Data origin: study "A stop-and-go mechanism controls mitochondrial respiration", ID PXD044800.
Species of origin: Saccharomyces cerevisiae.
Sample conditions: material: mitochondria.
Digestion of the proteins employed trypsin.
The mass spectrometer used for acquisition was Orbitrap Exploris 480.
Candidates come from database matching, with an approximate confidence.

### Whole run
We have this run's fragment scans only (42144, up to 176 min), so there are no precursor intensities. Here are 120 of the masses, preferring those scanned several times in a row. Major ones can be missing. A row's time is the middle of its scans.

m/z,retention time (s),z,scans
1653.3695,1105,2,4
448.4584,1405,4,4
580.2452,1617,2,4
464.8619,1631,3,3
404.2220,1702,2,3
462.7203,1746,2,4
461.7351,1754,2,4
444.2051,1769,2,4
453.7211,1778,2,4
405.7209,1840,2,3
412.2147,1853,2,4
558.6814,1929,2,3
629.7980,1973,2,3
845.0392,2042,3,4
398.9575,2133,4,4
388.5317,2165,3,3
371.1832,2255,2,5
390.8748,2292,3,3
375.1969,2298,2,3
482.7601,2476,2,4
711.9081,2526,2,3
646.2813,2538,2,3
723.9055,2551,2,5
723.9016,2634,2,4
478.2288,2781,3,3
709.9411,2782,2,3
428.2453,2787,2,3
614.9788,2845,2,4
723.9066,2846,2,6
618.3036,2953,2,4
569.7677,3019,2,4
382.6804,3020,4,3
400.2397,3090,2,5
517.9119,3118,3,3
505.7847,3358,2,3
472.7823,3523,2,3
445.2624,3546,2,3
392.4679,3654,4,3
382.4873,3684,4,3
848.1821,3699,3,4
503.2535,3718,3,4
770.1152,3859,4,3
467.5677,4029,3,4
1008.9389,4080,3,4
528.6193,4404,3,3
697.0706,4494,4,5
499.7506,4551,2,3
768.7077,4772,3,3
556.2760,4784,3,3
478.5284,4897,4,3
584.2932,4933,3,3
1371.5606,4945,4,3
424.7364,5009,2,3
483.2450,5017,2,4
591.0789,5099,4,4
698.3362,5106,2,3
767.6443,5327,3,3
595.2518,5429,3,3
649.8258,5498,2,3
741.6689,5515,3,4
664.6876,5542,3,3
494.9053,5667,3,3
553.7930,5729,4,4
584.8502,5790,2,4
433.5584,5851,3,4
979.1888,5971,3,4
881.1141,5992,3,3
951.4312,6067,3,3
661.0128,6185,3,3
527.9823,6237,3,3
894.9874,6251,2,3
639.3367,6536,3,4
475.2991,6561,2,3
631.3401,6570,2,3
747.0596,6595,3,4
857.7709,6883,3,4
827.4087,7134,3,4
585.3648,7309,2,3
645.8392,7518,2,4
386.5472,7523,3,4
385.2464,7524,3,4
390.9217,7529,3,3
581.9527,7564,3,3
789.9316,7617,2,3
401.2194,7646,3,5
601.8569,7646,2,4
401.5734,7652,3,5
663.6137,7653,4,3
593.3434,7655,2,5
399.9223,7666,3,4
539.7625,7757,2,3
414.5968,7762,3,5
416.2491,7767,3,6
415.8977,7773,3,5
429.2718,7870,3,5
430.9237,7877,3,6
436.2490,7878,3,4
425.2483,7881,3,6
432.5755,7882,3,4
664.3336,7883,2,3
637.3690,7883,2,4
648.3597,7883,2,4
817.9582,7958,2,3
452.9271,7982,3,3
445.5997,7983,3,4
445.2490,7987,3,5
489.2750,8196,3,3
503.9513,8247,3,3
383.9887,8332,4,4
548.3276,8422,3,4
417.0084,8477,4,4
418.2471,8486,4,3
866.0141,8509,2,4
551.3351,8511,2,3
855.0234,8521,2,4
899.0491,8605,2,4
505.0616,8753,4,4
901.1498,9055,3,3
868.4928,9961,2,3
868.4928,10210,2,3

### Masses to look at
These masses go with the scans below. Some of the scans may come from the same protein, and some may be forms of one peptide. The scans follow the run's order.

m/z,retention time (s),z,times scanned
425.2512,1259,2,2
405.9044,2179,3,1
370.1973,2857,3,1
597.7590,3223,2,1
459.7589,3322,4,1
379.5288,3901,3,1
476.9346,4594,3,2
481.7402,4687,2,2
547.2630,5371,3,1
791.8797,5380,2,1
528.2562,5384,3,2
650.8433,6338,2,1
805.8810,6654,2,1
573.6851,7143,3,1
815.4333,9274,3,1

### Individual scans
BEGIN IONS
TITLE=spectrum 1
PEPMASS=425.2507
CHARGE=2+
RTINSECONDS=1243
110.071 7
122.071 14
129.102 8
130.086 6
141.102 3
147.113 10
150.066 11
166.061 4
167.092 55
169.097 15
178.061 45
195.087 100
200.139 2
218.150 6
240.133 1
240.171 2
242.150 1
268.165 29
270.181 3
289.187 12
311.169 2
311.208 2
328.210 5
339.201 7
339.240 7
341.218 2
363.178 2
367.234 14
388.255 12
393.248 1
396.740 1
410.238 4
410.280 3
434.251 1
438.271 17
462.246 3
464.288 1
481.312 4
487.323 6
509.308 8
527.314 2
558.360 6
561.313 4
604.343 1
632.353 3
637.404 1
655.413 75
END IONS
Likeliest peptide: GHPAVVAAK
Confidence in the match: 99%
Also possible: none in contention
Source protein: Mitochondrial 2-oxodicarboxylate carrier 1 (ODC1, Q03028)
Ion assignments: 110.07 -> H immonium | 129.10 -> y1-18 | 130.09 -> y1-17 | 141.10 -> internal PA-28 | 147.11 -> y1 | 167.09 -> a2 | 169.10 -> internal PA | 195.09 -> b2 | 200.14 -> y2-18 | 218.15 -> y2 | 242.15 -> internal VAA | 268.17 -> internal PAV | 270.18 -> internal AVV | 289.19 -> y3 | 328.21 -> y7^2 | 341.22 -> internal AVVA | 363.18 -> b4 | 367.23 -> internal PAVV | 388.26 -> y4 | 396.74 -> y8^2 | 434.25 -> a5 | 438.27 -> internal PAVVA | 462.25 -> b5 | 487.32 -> y5 | 509.31 -> internal PAVVAA | 558.36 -> y6 | 561.31 -> b6 | 632.35 -> b7 | 655.41 -> y7

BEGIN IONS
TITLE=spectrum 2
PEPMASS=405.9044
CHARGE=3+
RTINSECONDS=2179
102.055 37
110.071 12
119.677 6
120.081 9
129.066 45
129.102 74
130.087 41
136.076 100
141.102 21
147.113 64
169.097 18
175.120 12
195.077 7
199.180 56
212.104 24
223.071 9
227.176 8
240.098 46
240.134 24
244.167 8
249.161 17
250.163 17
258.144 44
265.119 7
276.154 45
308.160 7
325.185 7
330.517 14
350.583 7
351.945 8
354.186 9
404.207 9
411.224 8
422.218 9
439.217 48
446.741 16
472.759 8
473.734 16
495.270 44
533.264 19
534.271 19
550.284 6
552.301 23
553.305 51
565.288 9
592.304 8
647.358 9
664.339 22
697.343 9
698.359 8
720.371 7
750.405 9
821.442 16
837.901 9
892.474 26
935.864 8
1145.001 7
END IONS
Likeliest peptide: LLPAAK[Carbamidomethyl]TSTEK
Confidence in the match: 90%
Also possible: none in contention
Source protein: Mitochondrial 2-oxodicarboxylate carrier 1 (ODC1, Q03028)
Ion assignments: 102.06 -> E immonium | 129.10 -> y1-18 | 130.09 -> y1-17 | 147.11 -> y1 | 199.18 -> a2 | 227.18 -> b2 | 240.13 -> internal PAA | 258.14 -> y2-18 | 276.15 -> y2 | 330.52 -> y9^3 | 411.22 -> y7^2 | 446.74 -> y8^2 | 495.27 -> y9^2 | 565.29 -> y5 | 750.41 -> y6 | 821.44 -> y7 | 892.47 -> y8

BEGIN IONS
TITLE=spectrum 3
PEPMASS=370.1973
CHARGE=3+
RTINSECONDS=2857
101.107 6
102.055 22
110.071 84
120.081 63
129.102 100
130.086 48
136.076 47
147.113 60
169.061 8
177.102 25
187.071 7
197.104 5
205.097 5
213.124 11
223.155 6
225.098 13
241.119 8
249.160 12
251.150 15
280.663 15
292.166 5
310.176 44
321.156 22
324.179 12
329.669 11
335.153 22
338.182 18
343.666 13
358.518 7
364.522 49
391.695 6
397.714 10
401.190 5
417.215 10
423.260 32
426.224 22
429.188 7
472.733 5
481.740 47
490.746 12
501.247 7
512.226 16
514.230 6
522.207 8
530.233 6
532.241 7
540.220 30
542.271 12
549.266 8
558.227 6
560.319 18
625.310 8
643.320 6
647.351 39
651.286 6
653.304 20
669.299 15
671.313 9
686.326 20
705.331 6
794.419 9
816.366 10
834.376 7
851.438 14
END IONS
Likeliest peptide: KEGFSHLYK
Confidence in the match: 99%
Also possible: none in contention
Source protein: Mitochondrial 2-oxodicarboxylate carrier 1 (ODC1, Q03028)
Ion assignments: 101.11 -> a1 | 102.06 -> E immonium | 110.07 -> H immonium | 120.08 -> F immonium | 129.10 -> y1-18 | 130.09 -> y1-17 | 136.08 -> Y immonium | 147.11 -> y1 | 169.06 -> internal EG-18 | 177.10 -> internal GF-28 | 187.07 -> internal EG | 197.10 -> internal SH-28 | 205.10 -> internal GF | 223.16 -> internal HL-28 | 225.10 -> internal SH | 241.12 -> b2-17 | 251.15 -> internal HL | 280.66 -> y4^2 | 292.17 -> y2-18 | 310.18 -> y2 | 324.18 -> y5^2 | 335.15 -> b6-17^2 | 338.18 -> internal SHL | 343.67 -> b6^2 | 364.52 -> precursor-17^3 | 391.70 -> b7-17^2 | 397.71 -> y6^2 | 417.22 -> y7-18^2 | 423.26 -> y3 | 426.22 -> y7^2 | 429.19 -> internal GFSH | 472.73 -> b8-18^2 | 481.74 -> b8^2 | 490.75 -> y8^2 | 501.25 -> internal SHLY | 532.24 -> b5-17 | 549.27 -> b5 | 560.32 -> y4 | 647.35 -> y5 | 669.30 -> b6-17 | 686.33 -> b6 | 794.42 -> y6 | 851.44 -> y7

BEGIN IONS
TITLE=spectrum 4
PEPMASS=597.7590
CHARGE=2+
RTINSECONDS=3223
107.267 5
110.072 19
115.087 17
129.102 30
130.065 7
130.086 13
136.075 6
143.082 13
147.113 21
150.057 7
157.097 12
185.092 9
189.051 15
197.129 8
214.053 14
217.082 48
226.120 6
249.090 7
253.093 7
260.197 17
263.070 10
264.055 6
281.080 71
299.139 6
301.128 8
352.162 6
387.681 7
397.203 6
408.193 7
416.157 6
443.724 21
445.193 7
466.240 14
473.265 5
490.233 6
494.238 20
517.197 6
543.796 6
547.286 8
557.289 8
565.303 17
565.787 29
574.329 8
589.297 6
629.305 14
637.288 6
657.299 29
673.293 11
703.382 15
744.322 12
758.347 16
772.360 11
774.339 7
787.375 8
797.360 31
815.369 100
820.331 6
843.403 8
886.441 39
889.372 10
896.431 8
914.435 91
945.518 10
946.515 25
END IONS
Likeliest peptide: AAVDHYTGVM[Oxidation]D
Confidence in the match: 99%
Also possible: none in contention
Source protein: Mitochondrial 2-oxodicarboxylate carrier 1 (ODC1, Q03028)
Ion assignments: 110.07 -> H immonium | 115.09 -> a2 | 129.10 -> internal GV-28 | 136.08 -> Y immonium | 143.08 -> b2 | 157.10 -> internal GV | 217.08 -> y2-64 | 253.09 -> internal DH | 263.07 -> y2-18 | 281.08 -> y2 | 301.13 -> internal HY | 352.16 -> internal VDH | 416.16 -> internal DHY | 466.24 -> a5 | 494.24 -> b5 | 629.31 -> a6 | 657.30 -> b6 | 758.35 -> b7 | 774.34 -> y7-64 | 787.38 -> a8 | 797.36 -> b8-18 | 815.37 -> b8 | 820.33 -> y7-18 | 886.44 -> a9 | 889.37 -> y8-64 | 896.43 -> b9-18 | 914.44 -> b9

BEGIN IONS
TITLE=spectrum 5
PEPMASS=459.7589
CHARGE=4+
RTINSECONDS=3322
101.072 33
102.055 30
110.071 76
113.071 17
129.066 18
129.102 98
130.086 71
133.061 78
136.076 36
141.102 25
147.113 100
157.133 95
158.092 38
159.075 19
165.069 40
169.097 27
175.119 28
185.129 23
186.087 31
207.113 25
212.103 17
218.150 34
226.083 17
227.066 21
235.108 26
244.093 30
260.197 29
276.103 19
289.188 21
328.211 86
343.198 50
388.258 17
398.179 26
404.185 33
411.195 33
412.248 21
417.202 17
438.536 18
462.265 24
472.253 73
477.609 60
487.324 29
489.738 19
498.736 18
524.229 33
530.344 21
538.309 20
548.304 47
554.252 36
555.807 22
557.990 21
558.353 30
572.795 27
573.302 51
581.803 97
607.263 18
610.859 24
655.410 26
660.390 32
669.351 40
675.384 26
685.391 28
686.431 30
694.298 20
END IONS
Likeliest peptide: [Carbamidomethyl]-MQLQVTTKGHPAVVAAK
Confidence in the match: 20%
Also possible: MQLQVTTK[Carbamidomethyl]GHPAVVAAK, probability 10%
Source protein: Mitochondrial 2-oxodicarboxylate carrier 1 (ODC1, Q03028), if the peptide is right
Ion assignments (best match): 101.07 -> Q immonium | 110.07 -> H immonium | 129.10 -> y1-18 | 130.09 -> y1-17 | 147.11 -> y1 | 218.15 -> y2 | 289.19 -> y3 | 328.21 -> y7^2 | 388.26 -> y4 | 487.32 -> y5 | 655.41 -> y7

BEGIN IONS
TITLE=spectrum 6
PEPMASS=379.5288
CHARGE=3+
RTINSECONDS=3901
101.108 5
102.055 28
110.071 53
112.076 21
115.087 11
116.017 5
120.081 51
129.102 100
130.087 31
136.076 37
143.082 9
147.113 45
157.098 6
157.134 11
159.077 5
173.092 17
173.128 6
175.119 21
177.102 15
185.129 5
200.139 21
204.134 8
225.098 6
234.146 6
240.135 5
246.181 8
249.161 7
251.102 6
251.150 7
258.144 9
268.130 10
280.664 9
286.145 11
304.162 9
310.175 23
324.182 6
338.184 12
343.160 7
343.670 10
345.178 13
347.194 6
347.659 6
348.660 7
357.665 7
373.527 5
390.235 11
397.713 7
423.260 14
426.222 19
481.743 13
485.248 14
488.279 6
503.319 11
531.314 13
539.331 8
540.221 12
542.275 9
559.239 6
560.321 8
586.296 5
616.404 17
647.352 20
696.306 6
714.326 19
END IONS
Against scan 3, this peptide measures about 27.99 Da heavier. Shared peaks include scan 3's y2, y3, y4, y4^2, y5, y5^2, y6^2 and y7^2. Moved by the same mass, divided by the ion's charge: scan 3's b6 to 714.33, b6^2 to 357.67.
Likeliest peptide: [Formyl]-KEGFSHLYK
Confidence in the match: 85%
Also possible: none in contention
Source protein: Mitochondrial 2-oxodicarboxylate carrier 1 (ODC1, Q03028)
Ion assignments: 101.11 -> K immonium | 102.06 -> E immonium | 110.07 -> H immonium | 120.08 -> F immonium | 129.10 -> a1 | 130.09 -> y1-17 | 136.08 -> Y immonium | 147.11 -> y1 | 157.10 -> b1 | 225.10 -> internal SH | 251.15 -> internal HL | 258.14 -> a2 | 268.13 -> b2-18 | 280.66 -> y4^2 | 286.15 -> b2 | 310.18 -> y2 | 324.18 -> y5^2 | 338.18 -> internal SHL | 343.16 -> b3 | 348.66 -> b6-18^2 | 357.67 -> b6^2 | 373.53 -> precursor-18^3 | 397.71 -> y6^2 | 423.26 -> y3 | 426.22 -> y7^2 | 481.74 -> y8-18^2 | 485.25 -> internal FSHL | 560.32 -> y4 | 647.35 -> y5 | 696.31 -> b6-18 | 714.33 -> b6

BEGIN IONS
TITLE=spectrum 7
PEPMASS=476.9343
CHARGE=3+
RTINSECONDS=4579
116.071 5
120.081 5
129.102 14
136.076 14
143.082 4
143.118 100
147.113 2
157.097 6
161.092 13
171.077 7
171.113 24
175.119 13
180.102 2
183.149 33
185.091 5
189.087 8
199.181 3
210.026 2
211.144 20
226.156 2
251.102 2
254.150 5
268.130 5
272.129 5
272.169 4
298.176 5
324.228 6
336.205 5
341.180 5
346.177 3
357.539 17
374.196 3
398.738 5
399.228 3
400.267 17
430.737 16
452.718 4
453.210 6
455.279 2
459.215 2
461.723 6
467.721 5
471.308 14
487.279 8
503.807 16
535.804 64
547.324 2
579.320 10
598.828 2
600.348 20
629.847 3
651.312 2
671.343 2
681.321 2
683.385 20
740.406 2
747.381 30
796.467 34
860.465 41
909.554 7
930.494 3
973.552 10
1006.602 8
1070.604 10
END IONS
Likeliest peptide: GITSPILM[Oxidation]EAPKR
Confidence in the match: 99%
Also possible: none in contention
Source protein: Mitochondrial 2-oxodicarboxylate carrier 1 (ODC1, Q03028)
Ion assignments: 143.12 -> a2 | 157.10 -> internal SP-28 | 161.09 -> internal TS-28 | 171.08 -> internal TS-18 | 171.11 -> b2 | 175.12 -> y1 | 183.15 -> internal PI-28 | 185.09 -> internal SP | 189.09 -> internal TS | 211.14 -> internal PI | 226.16 -> internal PK | 254.15 -> b3-18 | 298.18 -> internal SPI | 324.23 -> internal PIL | 341.18 -> b4-18 | 374.20 -> y6^2 | 398.74 -> y7-64^2 | 400.27 -> y3 | 430.74 -> y7^2 | 455.28 -> y8-64^2 | 471.31 -> y4 | 487.28 -> y8^2 | 503.81 -> y9-64^2 | 535.80 -> y9^2 | 547.32 -> y10-64^2 | 579.32 -> y10^2 | 600.35 -> y5 | 629.85 -> y11^2 | 671.34 -> internal PILM[Oxidation]EA | 683.39 -> y6-64 | 747.38 -> y6 | 796.47 -> y7-64 | 860.47 -> y7 | 909.55 -> y8-64 | 973.55 -> y8 | 1006.60 -> y9-64 | 1070.60 -> y9

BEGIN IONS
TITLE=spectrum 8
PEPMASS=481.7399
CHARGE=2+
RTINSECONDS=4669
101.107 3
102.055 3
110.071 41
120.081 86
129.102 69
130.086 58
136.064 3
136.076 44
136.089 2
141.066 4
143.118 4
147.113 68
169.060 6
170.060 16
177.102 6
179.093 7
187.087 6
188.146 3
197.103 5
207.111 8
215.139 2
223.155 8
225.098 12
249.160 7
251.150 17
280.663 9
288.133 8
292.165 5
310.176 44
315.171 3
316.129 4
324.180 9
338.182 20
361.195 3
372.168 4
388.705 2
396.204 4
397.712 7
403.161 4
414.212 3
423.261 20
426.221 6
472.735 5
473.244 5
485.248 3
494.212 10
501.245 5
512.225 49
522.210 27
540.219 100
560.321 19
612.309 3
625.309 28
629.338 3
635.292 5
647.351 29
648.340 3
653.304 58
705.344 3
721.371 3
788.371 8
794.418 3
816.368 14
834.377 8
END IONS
Compared with scan 3, the neutral mass is about 146.10 Da lighter. Recurring here: that scan's y3, y4, y4^2, y5, y5^2, y6, y6^2 and y7^2. Moved by the same mass: scan 3's b5 to 403.16 (b4 here), b6 to 540.22 (b5 here).
Likeliest peptide: [Glu->pyro-Glu]-EGFSHLYK
Confidence in the match: 90%
Also possible: none in contention
Source protein: Mitochondrial 2-oxodicarboxylate carrier 1 (ODC1, Q03028)
Ion assignments: 101.11 -> K immonium | 102.06 -> E immonium | 110.07 -> H immonium | 120.08 -> F immonium | 129.10 -> y1-18 | 130.09 -> y1-17 | 136.08 -> Y immonium | 141.07 -> a2 | 147.11 -> y1 | 169.06 -> b2 | 197.10 -> internal SH-28 | 223.16 -> internal HL-28 | 225.10 -> internal SH | 251.15 -> internal HL | 280.66 -> y4^2 | 288.13 -> a3 | 292.17 -> y2-18 | 310.18 -> y2 | 315.17 -> y5-18^2 | 316.13 -> b3 | 324.18 -> y5^2 | 338.18 -> internal SHL | 372.17 -> internal FSH | 388.71 -> y6-18^2 | 397.71 -> y6^2 | 403.16 -> b4 | 414.21 -> internal HLY | 423.26 -> y3 | 426.22 -> y7^2 | 472.74 -> precursor-18^2 | 485.25 -> internal FSHL | 501.25 -> internal SHLY | 512.23 -> a5 | 522.21 -> b5-18 | 540.22 -> b5 | 560.32 -> y4 | 625.31 -> a6 | 629.34 -> y5-18 | 635.29 -> b6-18 | 647.35 -> y5 | 653.30 -> b6 | 788.37 -> a7 | 794.42 -> y6 | 816.37 -> b7

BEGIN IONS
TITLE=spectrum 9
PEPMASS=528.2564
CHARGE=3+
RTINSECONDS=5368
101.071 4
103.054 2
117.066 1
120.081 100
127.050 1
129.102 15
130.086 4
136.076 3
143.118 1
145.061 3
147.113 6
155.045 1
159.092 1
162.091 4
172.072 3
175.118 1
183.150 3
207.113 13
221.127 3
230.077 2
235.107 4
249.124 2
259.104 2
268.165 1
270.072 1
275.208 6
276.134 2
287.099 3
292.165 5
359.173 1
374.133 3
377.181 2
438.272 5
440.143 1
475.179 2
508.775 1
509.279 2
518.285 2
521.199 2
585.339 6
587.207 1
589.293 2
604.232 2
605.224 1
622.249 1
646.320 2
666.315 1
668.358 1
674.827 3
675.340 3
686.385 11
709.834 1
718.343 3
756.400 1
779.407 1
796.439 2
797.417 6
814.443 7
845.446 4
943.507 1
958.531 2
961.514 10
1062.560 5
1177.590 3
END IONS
Likeliest peptide: FSGNDTFQTFYKK
Confidence in the match: 99%
Also possible: none in contention
Source protein: Mitochondrial 2-oxodicarboxylate carrier 1 (ODC1, Q03028)
Ion assignments: 101.07 -> Q immonium | 117.07 -> internal SG-28 | 120.08 -> F immonium | 127.05 -> internal SG-18 | 129.10 -> y1-18 | 130.09 -> y1-17 | 136.08 -> Y immonium | 145.06 -> internal SG | 147.11 -> y1 | 172.07 -> internal GN | 207.11 -> a2 | 221.13 -> internal TF-28 | 230.08 -> internal ND | 235.11 -> b2 | 249.12 -> internal TF | 259.10 -> internal SGN | 275.21 -> y2 | 276.13 -> internal FQ | 287.10 -> internal GND | 292.17 -> internal YK | 359.17 -> internal TFQ-18 | 374.13 -> internal SGND | 377.18 -> internal TFQ | 438.27 -> y3 | 521.20 -> b5 | 585.34 -> y4 | 589.29 -> y9^2 | 604.23 -> b6-18 | 605.22 -> b6-17 | 622.25 -> b6 | 646.32 -> y10^2 | 666.32 -> y11-17^2 | 674.83 -> y11^2 | 686.39 -> y5 | 718.34 -> y12^2 | 796.44 -> y6-18 | 797.42 -> y6-17 | 814.44 -> y6 | 943.51 -> y7-18 | 961.51 -> y7 | 1062.56 -> y8 | 1177.59 -> y9

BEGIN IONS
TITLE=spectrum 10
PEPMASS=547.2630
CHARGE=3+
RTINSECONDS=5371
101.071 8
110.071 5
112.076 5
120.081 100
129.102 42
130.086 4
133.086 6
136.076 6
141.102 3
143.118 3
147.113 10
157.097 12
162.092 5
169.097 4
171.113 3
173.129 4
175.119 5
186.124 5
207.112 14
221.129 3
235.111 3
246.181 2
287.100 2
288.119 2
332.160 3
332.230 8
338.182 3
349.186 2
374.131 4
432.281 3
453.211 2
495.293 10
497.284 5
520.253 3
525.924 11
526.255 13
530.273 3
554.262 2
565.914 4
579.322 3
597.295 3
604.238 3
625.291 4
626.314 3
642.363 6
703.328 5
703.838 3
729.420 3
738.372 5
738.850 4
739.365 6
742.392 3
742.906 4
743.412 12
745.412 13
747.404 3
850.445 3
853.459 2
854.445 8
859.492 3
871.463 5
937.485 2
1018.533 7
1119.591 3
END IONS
Against scan 9, the neutral mass is about 57.02 Da heavier. Recurring here: that scan's b2 and y1. Moved by the same mass: scan 9's y2 to 332.23, y3 to 495.29, y4 to 642.36, y5 to 743.41, y6 to 871.46.
Likeliest peptide: FSGNDTFQTFYK[Carbamidomethyl]K
Confidence in the match: 90%
Also possible: none in contention
Source protein: Mitochondrial 2-oxodicarboxylate carrier 1 (ODC1, Q03028)
Ion assignments: 101.07 -> Q immonium | 120.08 -> F immonium | 129.10 -> y1-18 | 130.09 -> y1-17 | 136.08 -> Y immonium | 147.11 -> y1 | 207.11 -> a2 | 235.11 -> b2 | 287.10 -> internal GND | 332.23 -> y2 | 349.19 -> internal YK[Carbamidomethyl] | 374.13 -> internal SGND | 495.29 -> y3 | 604.24 -> b6-18 | 642.36 -> y4 | 703.33 -> y11^2 | 743.41 -> y5 | 853.46 -> y6-18 | 854.45 -> y6-17 | 871.46 -> y6 | 1018.53 -> y7 | 1119.59 -> y8

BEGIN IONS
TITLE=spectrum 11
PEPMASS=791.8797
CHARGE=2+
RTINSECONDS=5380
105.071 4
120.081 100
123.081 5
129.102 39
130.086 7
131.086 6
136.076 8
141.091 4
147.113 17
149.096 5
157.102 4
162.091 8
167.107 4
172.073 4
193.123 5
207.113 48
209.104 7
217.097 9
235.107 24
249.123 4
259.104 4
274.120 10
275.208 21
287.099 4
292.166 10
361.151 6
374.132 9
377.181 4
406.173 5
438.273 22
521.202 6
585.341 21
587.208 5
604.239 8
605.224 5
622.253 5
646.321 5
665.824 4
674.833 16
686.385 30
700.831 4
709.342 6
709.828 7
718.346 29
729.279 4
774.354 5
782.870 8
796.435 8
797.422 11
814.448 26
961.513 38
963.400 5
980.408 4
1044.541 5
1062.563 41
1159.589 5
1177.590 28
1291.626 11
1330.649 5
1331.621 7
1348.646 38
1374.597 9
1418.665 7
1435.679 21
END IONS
The same neutral mass as scan 9, at another charge and at about the same time. Recurring here: that scan's y5, y6, y7, y8, y9, y10^2, y11^2 and y12^2.
Likeliest peptide: FSGNDTFQTFYKK
Confidence in the match: 99%
Also possible: none in contention
Source protein: Mitochondrial 2-oxodicarboxylate carrier 1 (ODC1, Q03028)
Ion assignments: 120.08 -> F immonium | 129.10 -> y1-18 | 130.09 -> y1-17 | 136.08 -> Y immonium | 147.11 -> y1 | 172.07 -> internal GN | 207.11 -> a2 | 217.10 -> b2-18 | 235.11 -> b2 | 249.12 -> internal TF | 259.10 -> internal SGN | 274.12 -> b3-18 | 275.21 -> y2 | 287.10 -> internal GND | 292.17 -> internal YK | 374.13 -> internal SGND | 377.18 -> internal TFQ | 406.17 -> b4 | 438.27 -> y3 | 521.20 -> b5 | 585.34 -> y4 | 604.24 -> b6-18 | 605.22 -> b6-17 | 622.25 -> b6 | 646.32 -> y10^2 | 665.82 -> y11-18^2 | 674.83 -> y11^2 | 686.39 -> y5 | 709.34 -> y12-18^2 | 709.83 -> b12-18^2 | 718.35 -> y12^2 | 782.87 -> precursor-18^2 | 796.44 -> y6-18 | 797.42 -> y6-17 | 814.45 -> y6 | 961.51 -> y7 | 980.41 -> b9-18 | 1044.54 -> y8-18 | 1062.56 -> y8 | 1159.59 -> y9-18 | 1177.59 -> y9 | 1291.63 -> y10 | 1330.65 -> y11-18 | 1331.62 -> y11-17 | 1348.65 -> y11 | 1435.68 -> y12

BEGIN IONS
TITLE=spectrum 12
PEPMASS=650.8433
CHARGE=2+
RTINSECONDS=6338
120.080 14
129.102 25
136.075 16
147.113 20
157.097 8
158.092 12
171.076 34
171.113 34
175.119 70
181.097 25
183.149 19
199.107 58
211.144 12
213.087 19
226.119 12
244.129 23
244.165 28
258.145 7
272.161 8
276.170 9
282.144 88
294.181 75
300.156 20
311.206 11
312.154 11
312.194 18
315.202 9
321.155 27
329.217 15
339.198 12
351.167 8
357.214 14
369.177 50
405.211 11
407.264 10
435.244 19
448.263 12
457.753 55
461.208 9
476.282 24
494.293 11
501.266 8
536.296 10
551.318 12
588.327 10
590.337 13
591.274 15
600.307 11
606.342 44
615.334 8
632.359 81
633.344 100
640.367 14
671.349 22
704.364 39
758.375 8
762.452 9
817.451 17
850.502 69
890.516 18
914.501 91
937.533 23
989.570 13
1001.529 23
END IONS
Likeliest peptide: [Formyl]-GITSPILM[Oxidation]EAPK
Confidence in the match: 85%
Also possible: none in contention
Source protein: Mitochondrial 2-oxodicarboxylate carrier 1 (ODC1, Q03028)
Ion assignments: 129.10 -> y1-18 | 147.11 -> y1 | 171.11 -> a2 | 181.10 -> b2-18 | 199.11 -> b2 | 244.17 -> y2 | 272.16 -> a3 | 282.14 -> b3-18 | 300.16 -> b3 | 315.20 -> y3 | 369.18 -> b4-18 | 457.75 -> y8^2 | 461.21 -> internal LM[Oxidation]EA | 501.27 -> y9^2 | 591.27 -> y5 | 600.31 -> internal PILM[Oxidation]E | 640.37 -> y6-64 | 704.36 -> y6 | 817.45 -> y7 | 850.50 -> y8-64 | 914.50 -> y8 | 937.53 -> y9-64 | 1001.53 -> y9

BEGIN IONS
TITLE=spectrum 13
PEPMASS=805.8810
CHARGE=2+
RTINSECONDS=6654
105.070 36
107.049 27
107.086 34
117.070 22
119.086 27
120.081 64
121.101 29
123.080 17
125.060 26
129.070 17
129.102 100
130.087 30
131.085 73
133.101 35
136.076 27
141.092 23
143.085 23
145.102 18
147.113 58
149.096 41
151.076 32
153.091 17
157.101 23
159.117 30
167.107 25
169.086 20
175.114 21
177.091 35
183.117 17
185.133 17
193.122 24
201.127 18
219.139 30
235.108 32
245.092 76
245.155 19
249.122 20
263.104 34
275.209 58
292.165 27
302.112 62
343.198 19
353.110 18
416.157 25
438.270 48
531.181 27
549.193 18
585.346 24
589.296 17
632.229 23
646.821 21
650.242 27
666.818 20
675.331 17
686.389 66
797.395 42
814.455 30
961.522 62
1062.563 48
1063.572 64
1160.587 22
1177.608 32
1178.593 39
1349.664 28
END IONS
Relative to scan 9, this peptide measures about 28.00 Da heavier. Shared peaks include that scan's y3, y4, y5, y6, y7, y8, y9 and y9^2. Shifted by that mass: scan 9's b2 to 263.10, b5 to 549.19, b6 to 650.24.
Likeliest peptide: [Formyl]-FSGNDTFQTFYKK
Confidence in the match: 70%
Also possible: FS[Formyl]GNDTFQTFYKK, probability 10%
Source protein: Mitochondrial 2-oxodicarboxylate carrier 1 (ODC1, Q03028)
Ion assignments (best match): 120.08 -> F immonium | 129.10 -> y1-18 | 130.09 -> y1-17 | 136.08 -> Y immonium | 147.11 -> y1 | 235.11 -> a2 | 245.09 -> b2-18 | 249.12 -> internal TF | 263.10 -> b2 | 275.21 -> y2 | 292.17 -> internal YK | 302.11 -> b3-18 | 416.16 -> b4-18 | 438.27 -> y3 | 531.18 -> b5-18 | 549.19 -> b5 | 585.35 -> y4 | 589.30 -> y9^2 | 632.23 -> b6-18 | 650.24 -> b6 | 686.39 -> y5 | 814.46 -> y6 | 961.52 -> y7 | 1062.56 -> y8 | 1063.57 -> y8 M+1 | 1177.61 -> y9

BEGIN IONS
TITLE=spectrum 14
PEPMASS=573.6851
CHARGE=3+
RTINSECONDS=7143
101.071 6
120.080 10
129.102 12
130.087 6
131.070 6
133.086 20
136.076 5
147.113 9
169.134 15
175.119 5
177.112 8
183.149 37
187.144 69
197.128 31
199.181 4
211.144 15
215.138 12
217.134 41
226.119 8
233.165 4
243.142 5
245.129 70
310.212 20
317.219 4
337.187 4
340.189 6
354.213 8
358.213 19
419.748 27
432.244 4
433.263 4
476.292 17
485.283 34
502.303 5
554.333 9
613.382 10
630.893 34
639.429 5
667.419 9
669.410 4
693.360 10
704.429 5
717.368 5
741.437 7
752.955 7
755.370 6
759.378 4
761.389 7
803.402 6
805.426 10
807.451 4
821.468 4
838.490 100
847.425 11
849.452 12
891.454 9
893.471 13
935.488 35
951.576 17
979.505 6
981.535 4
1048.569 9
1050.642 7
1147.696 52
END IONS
Likeliest peptide: TIPFLPVLPQKPGGVR
Confidence in the match: 90%
Also possible: none in contention
Source protein: Succinate dehydrogenase [ubiquinone] cytochrome b small subunit, mitochondrial (SDH4, P37298)
Ion assignments: 101.07 -> Q immonium | 120.08 -> F immonium | 175.12 -> y1 | 183.15 -> internal IP-28 | 187.14 -> a2 | 197.13 -> b2-18 | 211.14 -> internal IP | 215.14 -> b2 | 217.13 -> internal PF-28 | 226.12 -> internal PQ | 243.14 -> y5^2 | 245.13 -> internal PF | 310.21 -> internal LPV | 354.21 -> internal PQK | 358.21 -> internal IPF | 419.75 -> y8^2 | 476.29 -> y9^2 | 485.28 -> y5 | 502.30 -> y14^3 | 554.33 -> b5-18 | 613.38 -> y6 | 630.89 -> y12^2 | 667.42 -> internal PFLPVL | 704.43 -> y13^2 | 741.44 -> y7 | 752.96 -> y14^2 | 821.47 -> y8-17 | 838.49 -> y8 | 951.58 -> y9 | 1050.64 -> y10 | 1147.70 -> y11

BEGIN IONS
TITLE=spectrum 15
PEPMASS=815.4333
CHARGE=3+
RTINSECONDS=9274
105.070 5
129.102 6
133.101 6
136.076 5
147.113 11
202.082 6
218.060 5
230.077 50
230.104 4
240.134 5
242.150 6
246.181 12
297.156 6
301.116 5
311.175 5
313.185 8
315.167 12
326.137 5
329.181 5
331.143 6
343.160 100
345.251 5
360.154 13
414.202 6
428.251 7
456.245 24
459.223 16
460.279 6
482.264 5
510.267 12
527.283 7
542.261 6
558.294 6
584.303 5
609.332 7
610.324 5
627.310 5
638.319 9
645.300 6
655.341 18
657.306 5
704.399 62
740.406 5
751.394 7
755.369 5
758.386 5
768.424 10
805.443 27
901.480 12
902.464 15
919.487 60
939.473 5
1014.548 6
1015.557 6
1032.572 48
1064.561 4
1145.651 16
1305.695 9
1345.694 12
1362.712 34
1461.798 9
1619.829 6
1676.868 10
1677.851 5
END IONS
Likeliest peptide: NDLIAGAIGGTVGC[Carbamidomethyl]LLNTPFDVVK
Confidence in the match: 99%
Also possible: none in contention
Source protein: Mitochondrial 2-oxodicarboxylate carrier 1 (ODC1, Q03028)
Ion assignments: 129.10 -> y1-18 | 147.11 -> y1 | 202.08 -> a2 | 218.06 -> internal GC[Carbamidomethyl] | 230.08 -> b2 | 242.15 -> internal IAG | 246.18 -> y2 | 313.19 -> internal IAGA | 315.17 -> a3 | 326.14 -> b3-17 | 329.18 -> internal LNT | 331.14 -> internal GC[Carbamidomethyl]L | 343.16 -> b3 | 345.25 -> y3 | 360.15 -> internal PFD | 428.25 -> a4 | 456.25 -> b4 | 459.22 -> internal PFDV | 460.28 -> y4 | 527.28 -> b5 | 558.29 -> internal PFDVV | 584.30 -> b6 | 638.32 -> b7-17 | 655.34 -> b7 | 704.40 -> y6 | 751.39 -> b8-17 | 768.42 -> b8 | 805.44 -> y7 | 901.48 -> y8-18 | 902.46 -> y8-17 | 919.49 -> y8 | 1015.56 -> y9-17 | 1032.57 -> y9 | 1064.56 -> b12-18 | 1145.65 -> y10 | 1305.70 -> y11 | 1345.69 -> y12-17 | 1362.71 -> y12 | 1619.83 -> y15 | 1676.87 -> y16

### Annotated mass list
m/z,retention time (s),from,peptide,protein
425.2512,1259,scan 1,GHPAVVAAK,ODC1
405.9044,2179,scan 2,LLPAAK[Carbamidomethyl]TSTEK,ODC1
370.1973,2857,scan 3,KEGFSHLYK,ODC1
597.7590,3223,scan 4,AAVDHYTGVM[Oxidation]D,ODC1
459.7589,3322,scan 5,[Carbamidomethyl]-MQLQVTTKGHPAVVAAK (only a guess),"ODC1, if the peptide is right"
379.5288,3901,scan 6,[Formyl]-KEGFSHLYK,ODC1
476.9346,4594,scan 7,GITSPILM[Oxidation]EAPKR,ODC1
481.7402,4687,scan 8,[Glu->pyro-Glu]-EGFSHLYK,ODC1
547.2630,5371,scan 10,FSGNDTFQTFYK[Carbamidomethyl]K,ODC1
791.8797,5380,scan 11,FSGNDTFQTFYKK,ODC1
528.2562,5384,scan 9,FSGNDTFQTFYKK,ODC1
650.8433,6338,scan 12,[Formyl]-GITSPILM[Oxidation]EAPK,ODC1
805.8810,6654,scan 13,[Formyl]-FSGNDTFQTFYKK (site uncertain),ODC1
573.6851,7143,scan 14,TIPFLPVLPQKPGGVR,SDH4
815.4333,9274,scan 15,NDLIAGAIGGTVGC[Carbamidomethyl]LLNTPFDVVK,ODC1

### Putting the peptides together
- Scans 1, 2, 3, 4, 6, 7, 8, 9, 10, 11, 12, 13 and 15: 9 peptides of Mitochondrial 2-oxodicarboxylate carrier 1 (ODC1, Q03028). These scans cover residues 47-66, 74-95, 99-111, 204-214 and 217-240 of its 310 residues. Scan 5 may belong here too.